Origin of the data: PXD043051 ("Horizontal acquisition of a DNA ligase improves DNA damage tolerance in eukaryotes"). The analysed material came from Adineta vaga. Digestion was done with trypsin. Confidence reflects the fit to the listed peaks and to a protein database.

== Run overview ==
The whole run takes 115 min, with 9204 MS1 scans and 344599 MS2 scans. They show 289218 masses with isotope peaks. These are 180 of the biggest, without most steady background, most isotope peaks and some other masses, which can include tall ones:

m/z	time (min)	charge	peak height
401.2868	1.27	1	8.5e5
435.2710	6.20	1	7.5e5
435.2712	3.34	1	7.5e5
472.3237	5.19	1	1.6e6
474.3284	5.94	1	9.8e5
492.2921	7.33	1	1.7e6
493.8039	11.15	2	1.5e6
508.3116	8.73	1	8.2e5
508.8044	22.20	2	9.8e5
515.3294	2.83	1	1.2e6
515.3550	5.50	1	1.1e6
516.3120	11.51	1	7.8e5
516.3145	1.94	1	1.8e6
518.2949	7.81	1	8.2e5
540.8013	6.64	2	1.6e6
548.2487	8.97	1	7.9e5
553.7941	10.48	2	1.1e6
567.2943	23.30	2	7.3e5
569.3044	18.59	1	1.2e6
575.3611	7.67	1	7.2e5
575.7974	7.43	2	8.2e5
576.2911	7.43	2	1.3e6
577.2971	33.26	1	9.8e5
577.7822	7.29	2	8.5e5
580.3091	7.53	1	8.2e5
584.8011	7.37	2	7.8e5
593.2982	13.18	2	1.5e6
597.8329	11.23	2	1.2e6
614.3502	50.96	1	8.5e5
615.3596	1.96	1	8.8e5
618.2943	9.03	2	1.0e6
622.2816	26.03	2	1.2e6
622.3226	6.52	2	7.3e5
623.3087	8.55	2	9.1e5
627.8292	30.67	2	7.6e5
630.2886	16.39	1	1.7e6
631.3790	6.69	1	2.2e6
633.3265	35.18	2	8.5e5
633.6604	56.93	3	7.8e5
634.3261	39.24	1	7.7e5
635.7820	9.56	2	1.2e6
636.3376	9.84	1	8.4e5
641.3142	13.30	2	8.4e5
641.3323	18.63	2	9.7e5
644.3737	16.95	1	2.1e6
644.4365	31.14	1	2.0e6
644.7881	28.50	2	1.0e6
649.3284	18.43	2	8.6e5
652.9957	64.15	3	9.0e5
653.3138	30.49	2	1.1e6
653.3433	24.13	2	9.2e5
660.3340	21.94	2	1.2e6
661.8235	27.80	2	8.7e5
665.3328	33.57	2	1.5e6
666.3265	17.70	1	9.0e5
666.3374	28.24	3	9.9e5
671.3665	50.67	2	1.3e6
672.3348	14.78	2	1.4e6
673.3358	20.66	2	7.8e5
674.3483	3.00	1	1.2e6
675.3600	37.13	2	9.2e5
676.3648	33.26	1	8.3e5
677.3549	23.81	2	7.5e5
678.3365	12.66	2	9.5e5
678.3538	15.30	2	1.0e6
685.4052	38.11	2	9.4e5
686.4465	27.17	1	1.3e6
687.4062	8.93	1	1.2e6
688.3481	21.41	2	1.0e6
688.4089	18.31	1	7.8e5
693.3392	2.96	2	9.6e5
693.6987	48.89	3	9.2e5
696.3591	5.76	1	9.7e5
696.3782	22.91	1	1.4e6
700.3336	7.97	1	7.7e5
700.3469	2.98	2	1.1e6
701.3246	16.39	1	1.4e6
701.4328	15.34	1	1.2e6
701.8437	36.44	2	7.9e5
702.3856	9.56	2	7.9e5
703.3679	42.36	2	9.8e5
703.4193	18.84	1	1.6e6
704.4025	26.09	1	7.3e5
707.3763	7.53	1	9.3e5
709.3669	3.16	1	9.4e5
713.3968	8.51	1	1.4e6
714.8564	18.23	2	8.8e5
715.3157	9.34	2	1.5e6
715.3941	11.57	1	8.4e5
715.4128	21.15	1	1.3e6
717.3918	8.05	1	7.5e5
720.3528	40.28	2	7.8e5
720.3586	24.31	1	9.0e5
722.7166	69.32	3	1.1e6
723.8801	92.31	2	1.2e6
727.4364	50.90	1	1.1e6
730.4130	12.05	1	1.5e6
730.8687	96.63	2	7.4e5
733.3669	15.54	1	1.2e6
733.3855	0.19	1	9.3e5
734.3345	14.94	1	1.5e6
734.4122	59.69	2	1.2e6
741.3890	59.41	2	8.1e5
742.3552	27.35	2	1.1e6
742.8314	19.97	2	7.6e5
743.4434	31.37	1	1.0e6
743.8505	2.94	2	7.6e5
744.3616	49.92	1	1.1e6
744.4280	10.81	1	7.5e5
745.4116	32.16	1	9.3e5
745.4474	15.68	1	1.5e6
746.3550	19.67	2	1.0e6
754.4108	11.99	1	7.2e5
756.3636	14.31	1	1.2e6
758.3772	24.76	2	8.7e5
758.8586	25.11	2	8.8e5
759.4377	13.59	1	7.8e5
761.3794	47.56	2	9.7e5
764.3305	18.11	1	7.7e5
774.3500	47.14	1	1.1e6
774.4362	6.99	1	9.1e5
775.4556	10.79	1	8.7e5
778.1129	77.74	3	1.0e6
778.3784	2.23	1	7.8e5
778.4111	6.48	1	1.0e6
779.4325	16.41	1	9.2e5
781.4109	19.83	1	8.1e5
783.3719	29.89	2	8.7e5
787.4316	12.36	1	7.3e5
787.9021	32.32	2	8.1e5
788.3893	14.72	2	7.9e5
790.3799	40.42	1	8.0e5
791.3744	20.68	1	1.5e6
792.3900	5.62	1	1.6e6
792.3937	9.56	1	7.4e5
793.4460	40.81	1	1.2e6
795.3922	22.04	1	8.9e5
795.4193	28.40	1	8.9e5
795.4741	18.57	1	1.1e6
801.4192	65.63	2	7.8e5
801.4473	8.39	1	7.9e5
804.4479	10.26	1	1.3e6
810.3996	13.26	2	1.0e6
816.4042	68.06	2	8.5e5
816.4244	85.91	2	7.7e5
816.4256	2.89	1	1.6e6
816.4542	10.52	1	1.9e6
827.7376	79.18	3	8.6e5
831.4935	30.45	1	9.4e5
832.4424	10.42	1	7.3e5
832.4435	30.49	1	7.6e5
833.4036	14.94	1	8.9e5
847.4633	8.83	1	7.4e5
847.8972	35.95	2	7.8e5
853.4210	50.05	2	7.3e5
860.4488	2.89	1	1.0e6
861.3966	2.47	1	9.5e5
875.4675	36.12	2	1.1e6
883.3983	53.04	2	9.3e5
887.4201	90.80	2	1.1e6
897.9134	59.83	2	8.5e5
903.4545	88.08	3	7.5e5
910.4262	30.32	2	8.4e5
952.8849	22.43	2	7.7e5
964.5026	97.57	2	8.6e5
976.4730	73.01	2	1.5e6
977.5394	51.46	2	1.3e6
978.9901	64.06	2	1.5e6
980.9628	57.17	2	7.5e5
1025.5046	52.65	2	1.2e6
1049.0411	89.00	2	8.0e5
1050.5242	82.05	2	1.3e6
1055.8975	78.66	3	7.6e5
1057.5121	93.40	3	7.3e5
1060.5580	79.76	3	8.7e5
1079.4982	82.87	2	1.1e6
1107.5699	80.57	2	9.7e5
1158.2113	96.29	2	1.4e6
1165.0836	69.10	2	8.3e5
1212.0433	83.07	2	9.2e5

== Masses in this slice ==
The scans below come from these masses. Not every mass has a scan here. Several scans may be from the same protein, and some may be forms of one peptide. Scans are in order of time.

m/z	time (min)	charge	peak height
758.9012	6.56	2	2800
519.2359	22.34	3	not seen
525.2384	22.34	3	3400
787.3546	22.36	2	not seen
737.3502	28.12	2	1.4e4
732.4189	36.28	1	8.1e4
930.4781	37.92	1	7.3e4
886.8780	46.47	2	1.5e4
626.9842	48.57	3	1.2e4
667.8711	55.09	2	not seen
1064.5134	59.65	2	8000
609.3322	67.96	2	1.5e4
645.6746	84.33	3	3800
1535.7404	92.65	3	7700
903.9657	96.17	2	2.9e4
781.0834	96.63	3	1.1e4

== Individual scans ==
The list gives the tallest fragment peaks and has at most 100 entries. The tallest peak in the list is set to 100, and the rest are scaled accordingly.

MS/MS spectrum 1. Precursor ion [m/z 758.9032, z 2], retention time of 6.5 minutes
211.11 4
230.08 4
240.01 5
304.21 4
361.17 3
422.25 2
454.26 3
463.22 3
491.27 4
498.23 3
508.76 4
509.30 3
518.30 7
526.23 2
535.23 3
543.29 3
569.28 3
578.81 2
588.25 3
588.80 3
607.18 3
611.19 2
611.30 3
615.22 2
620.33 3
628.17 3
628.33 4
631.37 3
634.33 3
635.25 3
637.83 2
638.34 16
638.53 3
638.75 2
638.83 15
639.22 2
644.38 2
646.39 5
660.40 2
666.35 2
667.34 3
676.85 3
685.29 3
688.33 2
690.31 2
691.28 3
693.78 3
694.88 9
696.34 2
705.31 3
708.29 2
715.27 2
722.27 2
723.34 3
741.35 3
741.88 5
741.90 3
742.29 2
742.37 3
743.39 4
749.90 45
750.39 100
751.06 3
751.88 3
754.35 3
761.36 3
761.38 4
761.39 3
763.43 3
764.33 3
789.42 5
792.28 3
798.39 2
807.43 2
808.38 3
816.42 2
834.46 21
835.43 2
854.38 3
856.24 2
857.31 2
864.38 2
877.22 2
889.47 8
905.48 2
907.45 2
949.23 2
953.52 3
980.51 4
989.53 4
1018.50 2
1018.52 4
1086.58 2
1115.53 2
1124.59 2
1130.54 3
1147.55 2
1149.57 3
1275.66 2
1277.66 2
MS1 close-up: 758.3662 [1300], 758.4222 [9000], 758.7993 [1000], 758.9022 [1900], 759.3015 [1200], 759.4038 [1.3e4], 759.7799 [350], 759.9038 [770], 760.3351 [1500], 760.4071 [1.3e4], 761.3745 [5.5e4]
Explained peaks:
- 518.30: y4
- 646.39: y5
- 889.47: y7
- 1018.52: y8
- 1147.55: y9
- 1275.66: y10
- 638.34: y10 2+
- 694.88: y11 2+
- 628.33: b5
- 1130.54: y9-NH3
- 611.30: b5-NH3
- 854.38: b7-NH3
- 749.90: precursor-H2O 2+
- 750.39: precursor-NH3 2+
Ranking:
1. QLKEEQDKTIER, strong, 85%

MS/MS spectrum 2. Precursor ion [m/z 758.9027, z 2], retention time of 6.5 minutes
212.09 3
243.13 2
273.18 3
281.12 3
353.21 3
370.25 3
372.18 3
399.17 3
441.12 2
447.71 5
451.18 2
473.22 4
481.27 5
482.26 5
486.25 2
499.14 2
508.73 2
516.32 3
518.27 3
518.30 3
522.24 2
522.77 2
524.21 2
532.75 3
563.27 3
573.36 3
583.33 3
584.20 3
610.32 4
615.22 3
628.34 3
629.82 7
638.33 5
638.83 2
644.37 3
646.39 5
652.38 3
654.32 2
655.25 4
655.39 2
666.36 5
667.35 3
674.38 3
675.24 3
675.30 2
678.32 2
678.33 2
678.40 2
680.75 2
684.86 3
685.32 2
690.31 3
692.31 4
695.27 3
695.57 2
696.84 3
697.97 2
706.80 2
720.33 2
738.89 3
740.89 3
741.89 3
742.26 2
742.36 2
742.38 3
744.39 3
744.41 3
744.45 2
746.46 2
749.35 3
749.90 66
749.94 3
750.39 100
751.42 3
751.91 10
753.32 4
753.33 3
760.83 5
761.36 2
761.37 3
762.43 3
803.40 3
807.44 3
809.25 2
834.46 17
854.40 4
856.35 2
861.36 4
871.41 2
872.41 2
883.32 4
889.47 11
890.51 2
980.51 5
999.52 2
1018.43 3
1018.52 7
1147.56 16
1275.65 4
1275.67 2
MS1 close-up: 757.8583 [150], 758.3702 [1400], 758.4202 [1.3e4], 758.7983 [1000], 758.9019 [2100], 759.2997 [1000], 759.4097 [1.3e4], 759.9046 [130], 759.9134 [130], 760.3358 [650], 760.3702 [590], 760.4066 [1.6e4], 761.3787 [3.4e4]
The same precursor as scan 1 and at about the same time. Shared peaks include scan 1's b5, y4, y5, y7, y8, y9, y10 and y10 2+.
Explained peaks:
- 518.30: y4
- 646.39: y5
- 889.47: y7
- 1018.52: y8
- 1147.56: y9
- 1275.65: y10
- 638.33: y10 2+
- 370.25: b3
- 628.34: b5
- 871.41: b7
- 999.52: b8
- 744.39: y6-NH3
- 629.82: y10-NH3 2+
- 353.21: b3-NH3
- 481.27: b4-H2O
- 482.26: b4-NH3
- 610.32: b5-H2O
- 854.40: b7-NH3
- 749.90: precursor-H2O 2+
- 750.39: precursor-NH3 2+
- 243.13: int(IE)
- 872.41: b7 iso1
Ranking:
1. QLKEEQDKTIER, strong, 85%

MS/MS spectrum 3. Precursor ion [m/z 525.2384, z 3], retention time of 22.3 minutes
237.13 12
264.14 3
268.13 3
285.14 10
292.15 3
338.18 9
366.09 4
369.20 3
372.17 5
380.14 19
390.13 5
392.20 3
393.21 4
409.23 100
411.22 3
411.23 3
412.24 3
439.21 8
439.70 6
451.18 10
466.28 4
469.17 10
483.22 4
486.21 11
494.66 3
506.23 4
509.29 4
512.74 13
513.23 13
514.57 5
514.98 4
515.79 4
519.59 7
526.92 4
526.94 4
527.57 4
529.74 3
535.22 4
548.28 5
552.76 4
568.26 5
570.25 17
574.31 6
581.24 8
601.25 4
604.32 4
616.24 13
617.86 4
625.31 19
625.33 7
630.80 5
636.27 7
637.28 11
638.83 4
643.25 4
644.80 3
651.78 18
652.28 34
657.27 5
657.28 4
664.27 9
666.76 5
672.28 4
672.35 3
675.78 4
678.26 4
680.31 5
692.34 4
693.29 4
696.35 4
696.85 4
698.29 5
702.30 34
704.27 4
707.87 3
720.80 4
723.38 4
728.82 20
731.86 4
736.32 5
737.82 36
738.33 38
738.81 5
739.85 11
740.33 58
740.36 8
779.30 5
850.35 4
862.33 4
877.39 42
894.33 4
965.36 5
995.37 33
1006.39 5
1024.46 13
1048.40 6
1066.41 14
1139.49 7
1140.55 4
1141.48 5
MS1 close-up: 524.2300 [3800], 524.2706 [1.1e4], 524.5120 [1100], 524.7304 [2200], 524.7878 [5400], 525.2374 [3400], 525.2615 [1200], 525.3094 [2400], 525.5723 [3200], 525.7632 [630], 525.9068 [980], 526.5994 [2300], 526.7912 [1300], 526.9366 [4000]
Explained peaks:
- 409.23: y3
- 625.31: y5
- 740.33: y6
- 877.39: y7
- 1024.46: y8
- 512.74: y8 2+
- 1139.49: y9
- 570.25: y9 2+
- 651.78: y10 2+
- 702.30: y11 2+
- 737.82: y12 2+
- 392.20: y3-NH3
- 693.29: y11-H2O 2+
- 728.82: y12-H2O 2+
- 285.14: int(FH)
- 380.14: int(TYD)
- 451.18: int(ATYD)
- 469.17: int(HDTD)
- 738.33: y12 2+ iso1
Ranking:
1. VATYDFHDTDPHR, very strong, 99%

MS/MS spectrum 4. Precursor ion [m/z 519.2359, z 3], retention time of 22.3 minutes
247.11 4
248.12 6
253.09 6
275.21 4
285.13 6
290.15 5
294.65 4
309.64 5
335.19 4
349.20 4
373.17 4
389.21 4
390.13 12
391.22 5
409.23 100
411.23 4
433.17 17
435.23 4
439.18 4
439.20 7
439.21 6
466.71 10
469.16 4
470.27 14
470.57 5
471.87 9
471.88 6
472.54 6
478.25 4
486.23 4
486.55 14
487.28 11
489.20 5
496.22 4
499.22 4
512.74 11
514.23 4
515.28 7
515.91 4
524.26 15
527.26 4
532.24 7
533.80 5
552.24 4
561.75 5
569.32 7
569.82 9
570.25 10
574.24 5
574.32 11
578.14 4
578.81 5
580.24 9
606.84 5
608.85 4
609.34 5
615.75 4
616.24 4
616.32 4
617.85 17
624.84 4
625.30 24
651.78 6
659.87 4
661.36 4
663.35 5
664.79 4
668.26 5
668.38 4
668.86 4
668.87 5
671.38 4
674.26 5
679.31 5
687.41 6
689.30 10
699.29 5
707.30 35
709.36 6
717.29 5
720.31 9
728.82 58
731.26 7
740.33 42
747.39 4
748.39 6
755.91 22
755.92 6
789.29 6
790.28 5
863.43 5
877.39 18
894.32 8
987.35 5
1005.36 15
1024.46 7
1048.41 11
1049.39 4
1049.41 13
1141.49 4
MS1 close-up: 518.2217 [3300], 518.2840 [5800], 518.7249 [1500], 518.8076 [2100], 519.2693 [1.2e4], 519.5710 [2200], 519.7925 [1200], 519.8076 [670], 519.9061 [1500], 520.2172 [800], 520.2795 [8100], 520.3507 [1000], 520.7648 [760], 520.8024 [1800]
Compared with scan 3, the neutral mass is about 18.01 Da lighter. Shared peaks include scan 3's y3, y5, y6, y7, y8, y8 2+, y9 2+ and y10 2+. Moved by the same mass, divided by the ion's charge: that scan's y12 2+ to 728.82.
Explained peaks:
- 409.23: y3
- 524.26: y4
- 625.30: y5
- 740.33: y6
- 877.39: y7
- 439.20: y7 2+
- 1024.46: y8
- 512.74: y8 2+
- 570.25: y9 2+
- 651.78: y10 2+
- 728.82: y12 2+
- 532.24: b5
- 679.31: b6
- 574.24: b10 2+
- 391.22: y3-H2O
- 720.31: y12-NH3 2+
- 514.23: b5-H2O
- 433.17: int(AT(-h2o)YD)
Ranking:
1. VAT(-h2o)YDFHDTDPHR, strong, 85%

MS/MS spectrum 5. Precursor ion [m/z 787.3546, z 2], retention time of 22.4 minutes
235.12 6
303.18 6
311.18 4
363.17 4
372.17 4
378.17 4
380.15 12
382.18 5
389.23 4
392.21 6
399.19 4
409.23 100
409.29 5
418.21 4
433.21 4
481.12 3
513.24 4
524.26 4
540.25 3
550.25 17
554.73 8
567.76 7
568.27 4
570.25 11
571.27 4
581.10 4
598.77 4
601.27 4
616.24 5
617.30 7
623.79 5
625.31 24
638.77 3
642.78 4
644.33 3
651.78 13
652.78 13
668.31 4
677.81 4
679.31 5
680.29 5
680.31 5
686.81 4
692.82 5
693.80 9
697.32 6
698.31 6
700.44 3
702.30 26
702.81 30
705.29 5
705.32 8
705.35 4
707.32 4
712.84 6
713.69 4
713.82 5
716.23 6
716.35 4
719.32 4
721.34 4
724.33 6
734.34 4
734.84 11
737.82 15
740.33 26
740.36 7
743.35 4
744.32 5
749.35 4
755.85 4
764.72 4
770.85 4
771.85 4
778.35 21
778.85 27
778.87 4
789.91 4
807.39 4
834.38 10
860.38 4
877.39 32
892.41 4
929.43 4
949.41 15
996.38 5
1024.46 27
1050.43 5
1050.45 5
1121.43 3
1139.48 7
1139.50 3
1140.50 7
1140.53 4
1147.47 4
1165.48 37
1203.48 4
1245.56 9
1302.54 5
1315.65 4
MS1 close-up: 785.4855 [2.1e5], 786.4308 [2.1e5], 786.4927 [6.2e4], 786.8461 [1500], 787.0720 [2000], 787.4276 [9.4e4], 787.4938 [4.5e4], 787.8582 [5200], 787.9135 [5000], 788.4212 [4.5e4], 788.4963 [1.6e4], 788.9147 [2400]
Same neutral mass as scan 3, in a different charge state and at about the same time. Shared peaks include that scan's y6, y7, y8, y9, y9 2+, y10 2+, y11 2+ and y12 2+.
Explained peaks:
- 409.23: y3
- 524.26: y4
- 625.31: y5
- 740.33: y6
- 877.39: y7
- 1024.46: y8
- 1139.48: y9
- 570.25: y9 2+
- 1302.54: y10
- 651.78: y10 2+
- 702.30: y11 2+
- 737.82: y12 2+
- 550.25: b5
- 697.32: b6
- 834.38: b7
- 949.41: b8
- 1050.45: b9
- 1165.48: b10
- 392.21: y3-NH3
- 642.78: y10-H2O 2+
- 679.31: b6-H2O
- 1147.47: b10-H2O
- 778.35: precursor-H2O 2+
- 778.85: precursor-NH3 2+
- 702.81: y11 2+ iso1
Ranking:
1. VATYDFHDTDPHR, very strong, 99%

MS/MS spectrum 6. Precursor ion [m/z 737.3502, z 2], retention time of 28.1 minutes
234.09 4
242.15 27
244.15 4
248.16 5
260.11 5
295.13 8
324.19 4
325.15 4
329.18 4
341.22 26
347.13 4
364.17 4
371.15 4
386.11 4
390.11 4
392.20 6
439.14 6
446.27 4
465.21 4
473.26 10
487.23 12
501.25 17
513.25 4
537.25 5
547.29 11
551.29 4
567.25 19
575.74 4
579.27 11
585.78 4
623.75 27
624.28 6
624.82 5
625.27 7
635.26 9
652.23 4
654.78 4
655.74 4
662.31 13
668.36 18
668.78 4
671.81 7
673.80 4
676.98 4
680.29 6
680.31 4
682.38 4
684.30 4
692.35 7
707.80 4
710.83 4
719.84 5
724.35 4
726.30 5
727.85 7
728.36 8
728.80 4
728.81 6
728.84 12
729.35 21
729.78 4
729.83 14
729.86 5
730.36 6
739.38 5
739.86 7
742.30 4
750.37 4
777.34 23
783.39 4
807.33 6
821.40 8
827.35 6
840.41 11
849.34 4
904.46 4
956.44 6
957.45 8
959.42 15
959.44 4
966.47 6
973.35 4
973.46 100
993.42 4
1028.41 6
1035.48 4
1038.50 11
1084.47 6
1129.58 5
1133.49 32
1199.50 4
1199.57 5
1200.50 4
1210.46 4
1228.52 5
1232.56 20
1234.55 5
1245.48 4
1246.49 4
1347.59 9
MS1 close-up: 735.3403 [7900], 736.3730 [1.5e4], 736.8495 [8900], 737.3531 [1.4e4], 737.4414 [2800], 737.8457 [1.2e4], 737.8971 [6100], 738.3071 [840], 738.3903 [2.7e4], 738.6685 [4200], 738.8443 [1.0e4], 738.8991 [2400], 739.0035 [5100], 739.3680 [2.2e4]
Explained peaks:
- 547.29: y5
- 662.31: y6
- 777.34: y7
- 973.46: y9
- 487.23: y9 2+
- 1133.49: y10
- 567.25: y10 2+
- 1232.56: y11
- 242.15: b2
- 341.22: b3
- 501.25: b4
- 671.81: y12-H2O 2+
- 324.19: b3-NH3
- 473.26: a4
- 728.84: precursor-NH3 2+
- 260.11: int(VC(cam))
Ranking:
1. LQVC(cam)PVDDNTNAK, very strong, 98%

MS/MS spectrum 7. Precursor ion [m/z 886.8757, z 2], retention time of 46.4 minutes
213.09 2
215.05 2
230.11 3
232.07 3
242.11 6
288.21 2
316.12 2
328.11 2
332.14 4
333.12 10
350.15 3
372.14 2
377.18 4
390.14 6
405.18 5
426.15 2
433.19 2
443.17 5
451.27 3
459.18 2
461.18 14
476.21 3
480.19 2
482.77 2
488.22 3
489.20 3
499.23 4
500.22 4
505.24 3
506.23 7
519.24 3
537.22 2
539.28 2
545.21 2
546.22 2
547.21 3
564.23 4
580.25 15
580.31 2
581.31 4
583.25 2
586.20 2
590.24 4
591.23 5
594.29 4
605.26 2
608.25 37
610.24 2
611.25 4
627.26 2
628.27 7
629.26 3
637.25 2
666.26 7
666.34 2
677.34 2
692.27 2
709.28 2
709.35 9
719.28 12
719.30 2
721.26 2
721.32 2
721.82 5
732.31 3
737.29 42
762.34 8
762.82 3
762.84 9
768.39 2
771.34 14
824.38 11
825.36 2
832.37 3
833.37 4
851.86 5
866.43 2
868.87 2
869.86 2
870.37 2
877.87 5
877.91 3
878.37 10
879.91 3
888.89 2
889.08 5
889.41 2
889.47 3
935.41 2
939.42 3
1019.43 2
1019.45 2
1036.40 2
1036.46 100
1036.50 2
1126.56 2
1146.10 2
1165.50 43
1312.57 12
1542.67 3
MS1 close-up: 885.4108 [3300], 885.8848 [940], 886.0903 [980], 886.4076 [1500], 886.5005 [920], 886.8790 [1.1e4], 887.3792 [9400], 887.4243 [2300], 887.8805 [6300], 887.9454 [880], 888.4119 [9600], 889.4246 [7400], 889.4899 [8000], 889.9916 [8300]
Explained peaks:
- 288.21: y2
- 451.27: y3
- 580.31: y4
- 709.35: y5
- 824.38: y6
- 939.42: y7
- 1036.46: y8
- 1165.50: y9
- 583.25: y9 2+
- 1312.57: y10
- 771.34: y12 2+
- 232.07: b2
- 333.12: b3
- 461.18: b4
- 608.25: b5
- 737.29: b6
- 1019.43: y8-NH3
- 762.34: y12-H2O 2+
- 762.82: y12-NH3 2+
- 443.17: b4-H2O
- 590.24: b5-H2O
- 591.23: b5-NH3
- 719.28: b6-H2O
- 433.19: a4
- 580.25: a5
- 877.87: precursor-H2O 2+
- 878.37: precursor-NH3 2+
- 213.09: int(PD)
- 230.11: int(TQ)
- 377.18: int(TQF)
- 390.14: int(C(cam)TQ)
- 405.18: int(QFE)
- 489.20: int(FEPD)
- 506.23: int(TQFE)
- 586.20: int(PDDEE)
- 762.84: y12-H2O 2+ iso1
Ranking:
1. AC(cam)TQFEPDDEEYIR, very strong, 99%

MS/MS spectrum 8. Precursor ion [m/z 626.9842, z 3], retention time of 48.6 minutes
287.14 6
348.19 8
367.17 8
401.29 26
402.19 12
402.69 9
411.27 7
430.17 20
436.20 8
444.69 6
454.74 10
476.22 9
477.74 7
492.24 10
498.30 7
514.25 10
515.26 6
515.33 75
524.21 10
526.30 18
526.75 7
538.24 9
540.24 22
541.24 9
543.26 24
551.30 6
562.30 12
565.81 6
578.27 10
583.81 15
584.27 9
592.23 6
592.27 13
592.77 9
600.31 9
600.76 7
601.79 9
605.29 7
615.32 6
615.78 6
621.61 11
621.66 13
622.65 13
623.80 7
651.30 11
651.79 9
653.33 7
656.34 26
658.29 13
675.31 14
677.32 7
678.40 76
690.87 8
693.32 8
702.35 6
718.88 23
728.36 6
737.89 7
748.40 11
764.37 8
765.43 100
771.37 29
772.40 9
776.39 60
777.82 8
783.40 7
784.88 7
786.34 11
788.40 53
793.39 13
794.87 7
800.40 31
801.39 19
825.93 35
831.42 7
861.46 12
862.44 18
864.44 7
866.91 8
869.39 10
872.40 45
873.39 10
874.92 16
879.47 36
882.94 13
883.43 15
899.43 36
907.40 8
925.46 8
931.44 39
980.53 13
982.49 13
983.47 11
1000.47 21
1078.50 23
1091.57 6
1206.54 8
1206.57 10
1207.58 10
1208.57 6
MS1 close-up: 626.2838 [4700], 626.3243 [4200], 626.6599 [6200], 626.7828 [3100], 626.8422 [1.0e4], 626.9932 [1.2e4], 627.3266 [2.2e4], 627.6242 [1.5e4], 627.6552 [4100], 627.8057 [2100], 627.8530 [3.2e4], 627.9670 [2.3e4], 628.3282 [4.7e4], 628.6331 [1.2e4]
Explained peaks:
- 401.29: y3
- 515.33: y4
- 678.40: y5
- 765.43: y6
- 879.47: y7
- 980.53: y8
- 883.43: y14 2+
- 543.26: b4
- 656.34: b5
- 771.37: b6
- 899.43: b7
- 1000.47: b8
- 498.30: y4-NH3
- 748.40: y6-NH3
- 861.46: y7-H2O
- 862.44: y7-NH3
- 1206.57: y10-NH3
- 793.39: y13-NH3 2+
- 874.92: y14-NH3 2+
- 515.26: a4
- 430.17: int(YEH)
- 1207.58: y10-NH3 iso1
Ranking:
1. IYEHIDQTNSYNLLR, very strong, 99%

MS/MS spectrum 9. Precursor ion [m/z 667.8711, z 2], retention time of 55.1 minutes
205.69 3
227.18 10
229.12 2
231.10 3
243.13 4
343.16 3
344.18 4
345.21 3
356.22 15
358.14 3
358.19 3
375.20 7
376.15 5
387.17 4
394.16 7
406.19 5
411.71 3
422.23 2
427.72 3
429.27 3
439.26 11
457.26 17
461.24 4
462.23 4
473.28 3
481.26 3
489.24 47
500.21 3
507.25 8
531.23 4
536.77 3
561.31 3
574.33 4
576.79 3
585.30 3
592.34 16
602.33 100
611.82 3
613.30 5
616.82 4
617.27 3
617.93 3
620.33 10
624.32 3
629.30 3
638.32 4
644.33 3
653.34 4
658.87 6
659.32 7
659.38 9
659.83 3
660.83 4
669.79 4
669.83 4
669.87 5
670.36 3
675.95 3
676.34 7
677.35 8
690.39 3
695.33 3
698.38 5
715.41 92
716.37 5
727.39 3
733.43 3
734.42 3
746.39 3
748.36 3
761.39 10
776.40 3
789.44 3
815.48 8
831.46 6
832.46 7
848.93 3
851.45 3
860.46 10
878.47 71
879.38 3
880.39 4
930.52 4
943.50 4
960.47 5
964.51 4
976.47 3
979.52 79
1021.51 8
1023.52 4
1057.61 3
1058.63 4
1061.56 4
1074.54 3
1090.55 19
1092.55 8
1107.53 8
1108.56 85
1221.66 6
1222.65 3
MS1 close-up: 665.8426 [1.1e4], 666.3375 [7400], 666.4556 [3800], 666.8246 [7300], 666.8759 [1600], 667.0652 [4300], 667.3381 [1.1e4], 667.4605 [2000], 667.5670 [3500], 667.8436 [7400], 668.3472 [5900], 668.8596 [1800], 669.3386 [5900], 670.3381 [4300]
Explained peaks:
- 375.20: y3
- 489.24: y4
- 602.33: y5
- 715.41: y6
- 878.47: y7
- 979.52: y8
- 1108.56: y9
- 1221.66: y10
- 227.18: b2
- 356.22: b3
- 457.26: b4
- 620.33: b5
- 585.30: y5-NH3
- 698.38: y6-NH3
- 860.46: y7-H2O
- 481.26: y8-H2O 2+
- 1090.55: y9-H2O
- 439.26: b4-H2O
- 943.50: b8-NH3
- 429.27: a4
- 592.34: a5
- 658.87: precursor-H2O 2+
- 231.10: int(ET)
- 243.13: int(IE)
- 344.18: int(IET)
- 376.15: int(ETY-H2O)
- 394.16: int(ETY)
- 507.25: int(IETY)
Ranking:
1. LIETYIINEAR, very strong, 99%

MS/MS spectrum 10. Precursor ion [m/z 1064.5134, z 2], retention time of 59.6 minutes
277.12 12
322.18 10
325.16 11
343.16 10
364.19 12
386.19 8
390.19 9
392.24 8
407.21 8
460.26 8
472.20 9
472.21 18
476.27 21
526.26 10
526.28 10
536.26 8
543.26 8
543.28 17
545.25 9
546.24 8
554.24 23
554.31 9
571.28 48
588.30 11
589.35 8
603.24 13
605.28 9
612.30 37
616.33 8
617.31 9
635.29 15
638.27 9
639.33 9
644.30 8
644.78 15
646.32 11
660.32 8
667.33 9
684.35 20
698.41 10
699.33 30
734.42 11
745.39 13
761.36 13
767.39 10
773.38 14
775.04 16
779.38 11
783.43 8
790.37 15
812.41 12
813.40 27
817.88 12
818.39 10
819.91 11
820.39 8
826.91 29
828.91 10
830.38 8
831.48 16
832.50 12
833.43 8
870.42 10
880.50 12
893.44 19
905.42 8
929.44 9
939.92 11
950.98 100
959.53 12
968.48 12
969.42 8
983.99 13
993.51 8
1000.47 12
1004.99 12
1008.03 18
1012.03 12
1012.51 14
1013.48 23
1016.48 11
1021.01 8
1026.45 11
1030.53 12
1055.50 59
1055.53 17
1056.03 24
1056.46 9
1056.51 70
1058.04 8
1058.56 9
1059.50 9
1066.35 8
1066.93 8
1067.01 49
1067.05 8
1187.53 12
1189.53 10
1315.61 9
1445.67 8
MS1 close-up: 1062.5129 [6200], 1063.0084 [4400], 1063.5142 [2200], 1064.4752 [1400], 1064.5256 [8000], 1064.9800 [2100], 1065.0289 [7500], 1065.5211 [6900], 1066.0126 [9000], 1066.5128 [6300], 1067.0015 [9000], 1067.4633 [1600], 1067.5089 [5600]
Explained peaks:
- 612.30: y6
- 699.33: y7
- 812.41: y8
- 1187.53: y11
- 1315.61: y12
- 779.38: y14 2+
- 828.91: y15 2+
- 893.44: y16 2+
- 343.16: b3
- 472.21: b4
- 571.28: b5
- 684.35: b6
- 813.40: b7
- 1056.51: b9
- 819.91: y15-H2O 2+
- 820.39: y15-NH3 2+
- 325.16: b3-H2O
- 554.24: b5-NH3
- 667.33: b6-NH3
- 543.28: a5
- 1055.50: precursor-H2O 2+
Ranking:
1. ENVEVLEKDEMLSGFSSSK, very strong, 98%

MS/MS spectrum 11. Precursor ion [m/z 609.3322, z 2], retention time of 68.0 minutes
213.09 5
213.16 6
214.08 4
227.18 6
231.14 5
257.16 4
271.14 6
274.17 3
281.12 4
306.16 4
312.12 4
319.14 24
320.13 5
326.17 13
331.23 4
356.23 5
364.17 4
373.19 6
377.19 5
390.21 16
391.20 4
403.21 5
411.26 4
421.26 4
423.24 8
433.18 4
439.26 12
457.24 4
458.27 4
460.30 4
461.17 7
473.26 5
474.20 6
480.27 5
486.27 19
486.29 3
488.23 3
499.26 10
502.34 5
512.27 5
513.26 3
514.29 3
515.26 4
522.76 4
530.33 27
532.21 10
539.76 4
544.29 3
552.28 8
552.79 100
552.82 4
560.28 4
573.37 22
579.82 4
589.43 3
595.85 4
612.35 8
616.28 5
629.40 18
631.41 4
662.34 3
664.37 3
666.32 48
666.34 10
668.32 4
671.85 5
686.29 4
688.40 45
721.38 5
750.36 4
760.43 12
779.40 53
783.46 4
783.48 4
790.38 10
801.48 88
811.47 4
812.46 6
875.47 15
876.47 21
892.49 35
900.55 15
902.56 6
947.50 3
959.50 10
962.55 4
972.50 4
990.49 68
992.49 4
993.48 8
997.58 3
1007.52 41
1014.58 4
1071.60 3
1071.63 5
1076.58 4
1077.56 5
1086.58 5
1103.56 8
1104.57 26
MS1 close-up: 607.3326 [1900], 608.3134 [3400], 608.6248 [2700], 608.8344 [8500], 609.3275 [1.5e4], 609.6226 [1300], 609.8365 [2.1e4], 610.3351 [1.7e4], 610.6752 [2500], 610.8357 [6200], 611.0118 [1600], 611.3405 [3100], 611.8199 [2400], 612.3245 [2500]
Explained peaks:
- 423.24: y3
- 552.28: y4
- 666.32: y5
- 779.40: y6
- 892.49: y7
- 1007.52: y8
- 1104.57: y9
- 552.79: y9 2+
- 326.17: b3
- 439.26: b4
- 875.47: y7-NH3
- 990.49: y8-NH3
- 411.26: a4
Ranking:
1. IPDLLNETFR, very strong, 99%
Probable second peptide in the scan: LIDDMVAQALK [z=2] - b2 227.18, y3 331.23, y5 530.33, y6 629.40, y7 760.43

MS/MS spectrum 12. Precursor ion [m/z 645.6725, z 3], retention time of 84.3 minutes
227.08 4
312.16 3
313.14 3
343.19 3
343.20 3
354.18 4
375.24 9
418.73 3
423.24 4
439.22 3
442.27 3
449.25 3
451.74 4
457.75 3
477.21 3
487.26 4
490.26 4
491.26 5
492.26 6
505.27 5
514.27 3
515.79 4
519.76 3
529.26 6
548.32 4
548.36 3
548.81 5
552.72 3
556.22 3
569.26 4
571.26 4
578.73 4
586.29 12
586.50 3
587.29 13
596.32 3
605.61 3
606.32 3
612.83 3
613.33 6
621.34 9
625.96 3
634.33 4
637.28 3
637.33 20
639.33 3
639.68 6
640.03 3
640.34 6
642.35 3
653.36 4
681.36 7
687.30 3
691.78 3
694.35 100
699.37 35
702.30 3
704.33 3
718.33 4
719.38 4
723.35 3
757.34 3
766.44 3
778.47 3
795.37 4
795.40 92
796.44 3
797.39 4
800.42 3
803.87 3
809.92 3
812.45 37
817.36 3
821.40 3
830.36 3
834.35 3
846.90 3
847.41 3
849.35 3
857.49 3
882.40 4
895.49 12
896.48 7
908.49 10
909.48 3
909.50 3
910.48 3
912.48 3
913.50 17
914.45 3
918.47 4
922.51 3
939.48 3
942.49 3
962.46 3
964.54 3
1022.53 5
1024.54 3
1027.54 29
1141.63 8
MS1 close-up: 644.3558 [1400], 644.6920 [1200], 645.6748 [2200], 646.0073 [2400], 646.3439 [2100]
Explained peaks:
- 375.24: y3
- 490.26: y4
- 637.33: y5
- 694.35: y6
- 795.40: y7
- 908.49: y8
- 1022.53: y9
- 343.20: b3
- 586.29: b5
- 699.37: b6
- 812.45: b7
- 913.50: b8
- 1027.54: b9
- 514.27: b9 2+
- 621.34: b11 2+
- 569.26: b5-NH3
- 681.36: b6-H2O
- 895.49: b8-H2O
- 896.48: b8-NH3
- 505.27: b9-H2O 2+
- 612.83: b11-NH3 2+
- 639.68: precursor-H2O 3+
- 442.27: int(LLTN)
Ranking:
1. KDVQDLLTNITGFDLSR, strong, 90%

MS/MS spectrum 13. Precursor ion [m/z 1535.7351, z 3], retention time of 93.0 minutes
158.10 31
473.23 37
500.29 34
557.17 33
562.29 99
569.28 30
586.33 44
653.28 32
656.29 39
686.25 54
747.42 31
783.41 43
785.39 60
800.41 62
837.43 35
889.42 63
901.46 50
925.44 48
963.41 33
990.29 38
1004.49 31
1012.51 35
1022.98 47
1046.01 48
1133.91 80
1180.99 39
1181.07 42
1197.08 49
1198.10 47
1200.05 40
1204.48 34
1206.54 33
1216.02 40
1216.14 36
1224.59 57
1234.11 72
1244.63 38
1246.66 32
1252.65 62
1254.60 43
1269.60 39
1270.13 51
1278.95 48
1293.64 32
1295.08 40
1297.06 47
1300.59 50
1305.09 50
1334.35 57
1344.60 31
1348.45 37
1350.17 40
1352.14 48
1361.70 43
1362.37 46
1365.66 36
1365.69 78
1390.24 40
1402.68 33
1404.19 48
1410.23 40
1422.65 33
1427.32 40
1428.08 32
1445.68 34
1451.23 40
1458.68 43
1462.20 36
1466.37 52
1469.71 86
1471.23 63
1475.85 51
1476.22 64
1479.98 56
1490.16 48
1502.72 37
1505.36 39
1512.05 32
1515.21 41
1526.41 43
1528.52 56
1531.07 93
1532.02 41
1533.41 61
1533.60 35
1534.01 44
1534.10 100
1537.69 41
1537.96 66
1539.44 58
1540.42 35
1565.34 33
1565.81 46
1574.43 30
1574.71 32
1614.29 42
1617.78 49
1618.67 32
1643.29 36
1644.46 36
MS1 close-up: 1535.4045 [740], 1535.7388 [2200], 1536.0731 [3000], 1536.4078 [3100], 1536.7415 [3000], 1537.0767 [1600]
Explained peaks: -
Ranking: not identified

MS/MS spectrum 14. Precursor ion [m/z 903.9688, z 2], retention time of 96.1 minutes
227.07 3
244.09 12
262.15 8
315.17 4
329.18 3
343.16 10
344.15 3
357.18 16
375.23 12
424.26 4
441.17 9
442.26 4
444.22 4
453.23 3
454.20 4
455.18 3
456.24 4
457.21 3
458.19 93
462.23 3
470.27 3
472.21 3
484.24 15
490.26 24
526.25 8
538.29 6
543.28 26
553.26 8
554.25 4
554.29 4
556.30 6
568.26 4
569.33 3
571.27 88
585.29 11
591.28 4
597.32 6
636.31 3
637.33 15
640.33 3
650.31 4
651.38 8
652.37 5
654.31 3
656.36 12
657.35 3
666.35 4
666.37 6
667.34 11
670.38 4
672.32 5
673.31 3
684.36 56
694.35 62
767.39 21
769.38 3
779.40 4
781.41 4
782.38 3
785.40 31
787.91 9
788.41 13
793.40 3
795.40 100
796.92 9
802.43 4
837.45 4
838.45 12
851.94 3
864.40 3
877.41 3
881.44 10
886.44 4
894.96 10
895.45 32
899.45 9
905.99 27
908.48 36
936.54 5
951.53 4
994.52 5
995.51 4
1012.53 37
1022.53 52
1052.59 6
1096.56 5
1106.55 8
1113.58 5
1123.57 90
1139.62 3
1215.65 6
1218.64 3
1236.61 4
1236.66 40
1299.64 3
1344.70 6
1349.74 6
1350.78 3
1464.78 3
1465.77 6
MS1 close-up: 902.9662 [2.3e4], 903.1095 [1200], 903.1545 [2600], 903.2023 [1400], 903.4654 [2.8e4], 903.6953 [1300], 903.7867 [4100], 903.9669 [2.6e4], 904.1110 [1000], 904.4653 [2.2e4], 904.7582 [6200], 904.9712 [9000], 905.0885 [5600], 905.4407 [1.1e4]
Compared with scan 12, this peptide measures about 128.07 Da lighter. The peaks in common include scan 12's y3, y4, y5, y6, y7, y8 and y9.
Explained peaks:
- 262.15: y2
- 375.23: y3
- 490.26: y4
- 637.33: y5
- 694.35: y6
- 795.40: y7
- 908.48: y8
- 1022.53: y9
- 1123.57: y10
- 1236.66: y11
- 1349.74: y12
- 796.92: y14 2+
- 343.16: b3
- 458.19: b4
- 571.27: b5
- 684.36: b6
- 785.40: b7
- 899.45: b8
- 1012.53: b9
- 1113.58: b10
- 1106.55: y10-NH3
- 1218.64: y11-H2O
- 666.37: y12-H2O 2+
- 787.91: y14-H2O 2+
- 788.41: y14-NH3 2+
- 837.45: y15-H2O 2+
- 441.17: b4-NH3
- 553.26: b5-H2O
- 554.25: b5-NH3
- 666.35: b6-H2O
- 767.39: b7-H2O
- 881.44: b8-H2O
- 994.52: b9-H2O
- 995.51: b9-NH3
- 1096.56: b10-NH3
- 315.17: a3
- 543.28: a5
- 656.36: a6
- 894.96: precursor-H2O 2+
- 895.45: precursor-NH3 2+
- 244.09: int(QD)
- 329.18: int(LTN)
- 357.18: int(QDL)
- 456.24: int(VQDL)
Ranking:
1. DVQDLLTNITGFDLSR, very strong, 99%

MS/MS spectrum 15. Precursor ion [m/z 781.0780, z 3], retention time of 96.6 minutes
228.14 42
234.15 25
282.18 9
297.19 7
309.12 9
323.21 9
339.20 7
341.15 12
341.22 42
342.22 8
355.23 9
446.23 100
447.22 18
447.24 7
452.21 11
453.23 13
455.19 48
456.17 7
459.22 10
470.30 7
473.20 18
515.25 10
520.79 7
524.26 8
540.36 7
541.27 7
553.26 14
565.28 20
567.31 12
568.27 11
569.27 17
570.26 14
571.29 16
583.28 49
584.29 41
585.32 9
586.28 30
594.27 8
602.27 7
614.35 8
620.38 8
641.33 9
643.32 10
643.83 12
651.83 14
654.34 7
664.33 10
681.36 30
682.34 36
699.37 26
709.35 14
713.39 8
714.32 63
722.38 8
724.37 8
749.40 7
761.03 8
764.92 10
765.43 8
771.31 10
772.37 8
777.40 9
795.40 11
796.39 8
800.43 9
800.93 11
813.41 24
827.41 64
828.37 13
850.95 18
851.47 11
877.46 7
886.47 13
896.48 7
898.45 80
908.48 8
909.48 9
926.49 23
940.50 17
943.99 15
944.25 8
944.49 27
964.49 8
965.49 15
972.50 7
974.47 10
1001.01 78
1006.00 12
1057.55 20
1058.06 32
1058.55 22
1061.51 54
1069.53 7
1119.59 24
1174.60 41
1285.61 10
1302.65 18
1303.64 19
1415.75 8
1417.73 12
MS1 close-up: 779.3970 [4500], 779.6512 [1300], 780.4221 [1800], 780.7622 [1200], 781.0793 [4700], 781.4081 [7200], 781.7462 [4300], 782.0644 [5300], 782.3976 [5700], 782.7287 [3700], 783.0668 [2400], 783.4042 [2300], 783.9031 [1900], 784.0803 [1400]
Explained peaks:
- 234.15: y2
- 446.23: y4
- 583.28: y5
- 714.32: y6
- 827.41: y7
- 898.45: y8
- 1061.51: y9
- 1174.60: y10
- 1302.65: y11
- 651.83: y11 2+
- 1415.75: y12
- 764.92: y13 2+
- 800.43: y14 2+
- 850.95: y15 2+
- 886.47: y16 2+
- 943.99: y17 2+
- 1001.01: y18 2+
- 1057.55: y19 2+
- 228.14: b2
- 341.22: b3
- 641.33: b6
- 813.41: b8
- 926.49: b9
- 565.28: y5-H2O
- 1285.61: y11-NH3
- 643.32: y11-NH3 2+
- 699.37: y12-H2O 2+
- 877.46: y16-H2O 2+
- 323.21: b3-H2O
- 553.26: b5-NH3
- 724.37: b7-H2O
- 795.40: b8-H2O
- 796.39: b8-NH3
- 908.48: b9-H2O
- 909.48: b9-NH3
- 355.23: int(LLQ)
- 453.23: int(AIMH)
- 800.93: y14 2+ iso1
- 944.49: y17 2+ iso1
- 1058.06: y19 2+ iso1
- 1303.64: y11 iso1
Ranking:
1. NLINDATALLQLYAIMHPDSK, very strong, 99%

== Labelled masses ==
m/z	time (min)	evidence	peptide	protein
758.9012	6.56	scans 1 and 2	QLKEEQDKTIER	Mitochondrial ribosomal protein s22 (B2ZF76)
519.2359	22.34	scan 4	VAT(-h2o)YDFHDTDPHR	Mitochondrial ribosomal protein s22 (B2ZF76)
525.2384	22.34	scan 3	VATYDFHDTDPHR	Mitochondrial ribosomal protein s22 (B2ZF76)
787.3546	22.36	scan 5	VATYDFHDTDPHR	Mitochondrial ribosomal protein s22 (B2ZF76)
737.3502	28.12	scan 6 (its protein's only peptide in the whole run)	LQVC(cam)PVDDNTNAK	DNA-directed RNA polymerases I and III subunit RPAC2 (A0A820GHZ8) (rests on one peptide)
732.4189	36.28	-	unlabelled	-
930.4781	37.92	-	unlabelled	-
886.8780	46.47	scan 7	AC(cam)TQFEPDDEEYIR	Mitochondrial ribosomal protein s22 (B2ZF76)
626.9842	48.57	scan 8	IYEHIDQTNSYNLLR	Mitochondrial ribosomal protein s22 (B2ZF76)
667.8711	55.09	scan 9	LIETYIINEAR	Mitochondrial ribosomal protein s22 (B2ZF76)
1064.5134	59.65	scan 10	ENVEVLEKDEMLSGFSSSK	Mitochondrial ribosomal protein s22 (B2ZF76)
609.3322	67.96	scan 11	IPDLLNETFR	Mitochondrial ribosomal protein s22 (B2ZF76)
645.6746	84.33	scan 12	KDVQDLLTNITGFDLSR	Mitochondrial ribosomal protein s22 (B2ZF76)
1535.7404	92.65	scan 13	unlabelled	-
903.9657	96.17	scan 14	DVQDLLTNITGFDLSR	Mitochondrial ribosomal protein s22 (B2ZF76)
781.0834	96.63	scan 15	NLINDATALLQLYAIMHPDSK	Mitochondrial ribosomal protein s22 (B2ZF76)

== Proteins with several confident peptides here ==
- Scans 1, 2, 3, 4, 5, 7, 8, 9, 10, 11, 12, 14 and 15: 10 peptides of Mitochondrial ribosomal protein s22 (B2ZF76, Adineta vaga). These scans cover residues 40-56, 78-89, 105-123, 199-212, 217-231 and 260-314 of its 327 residues.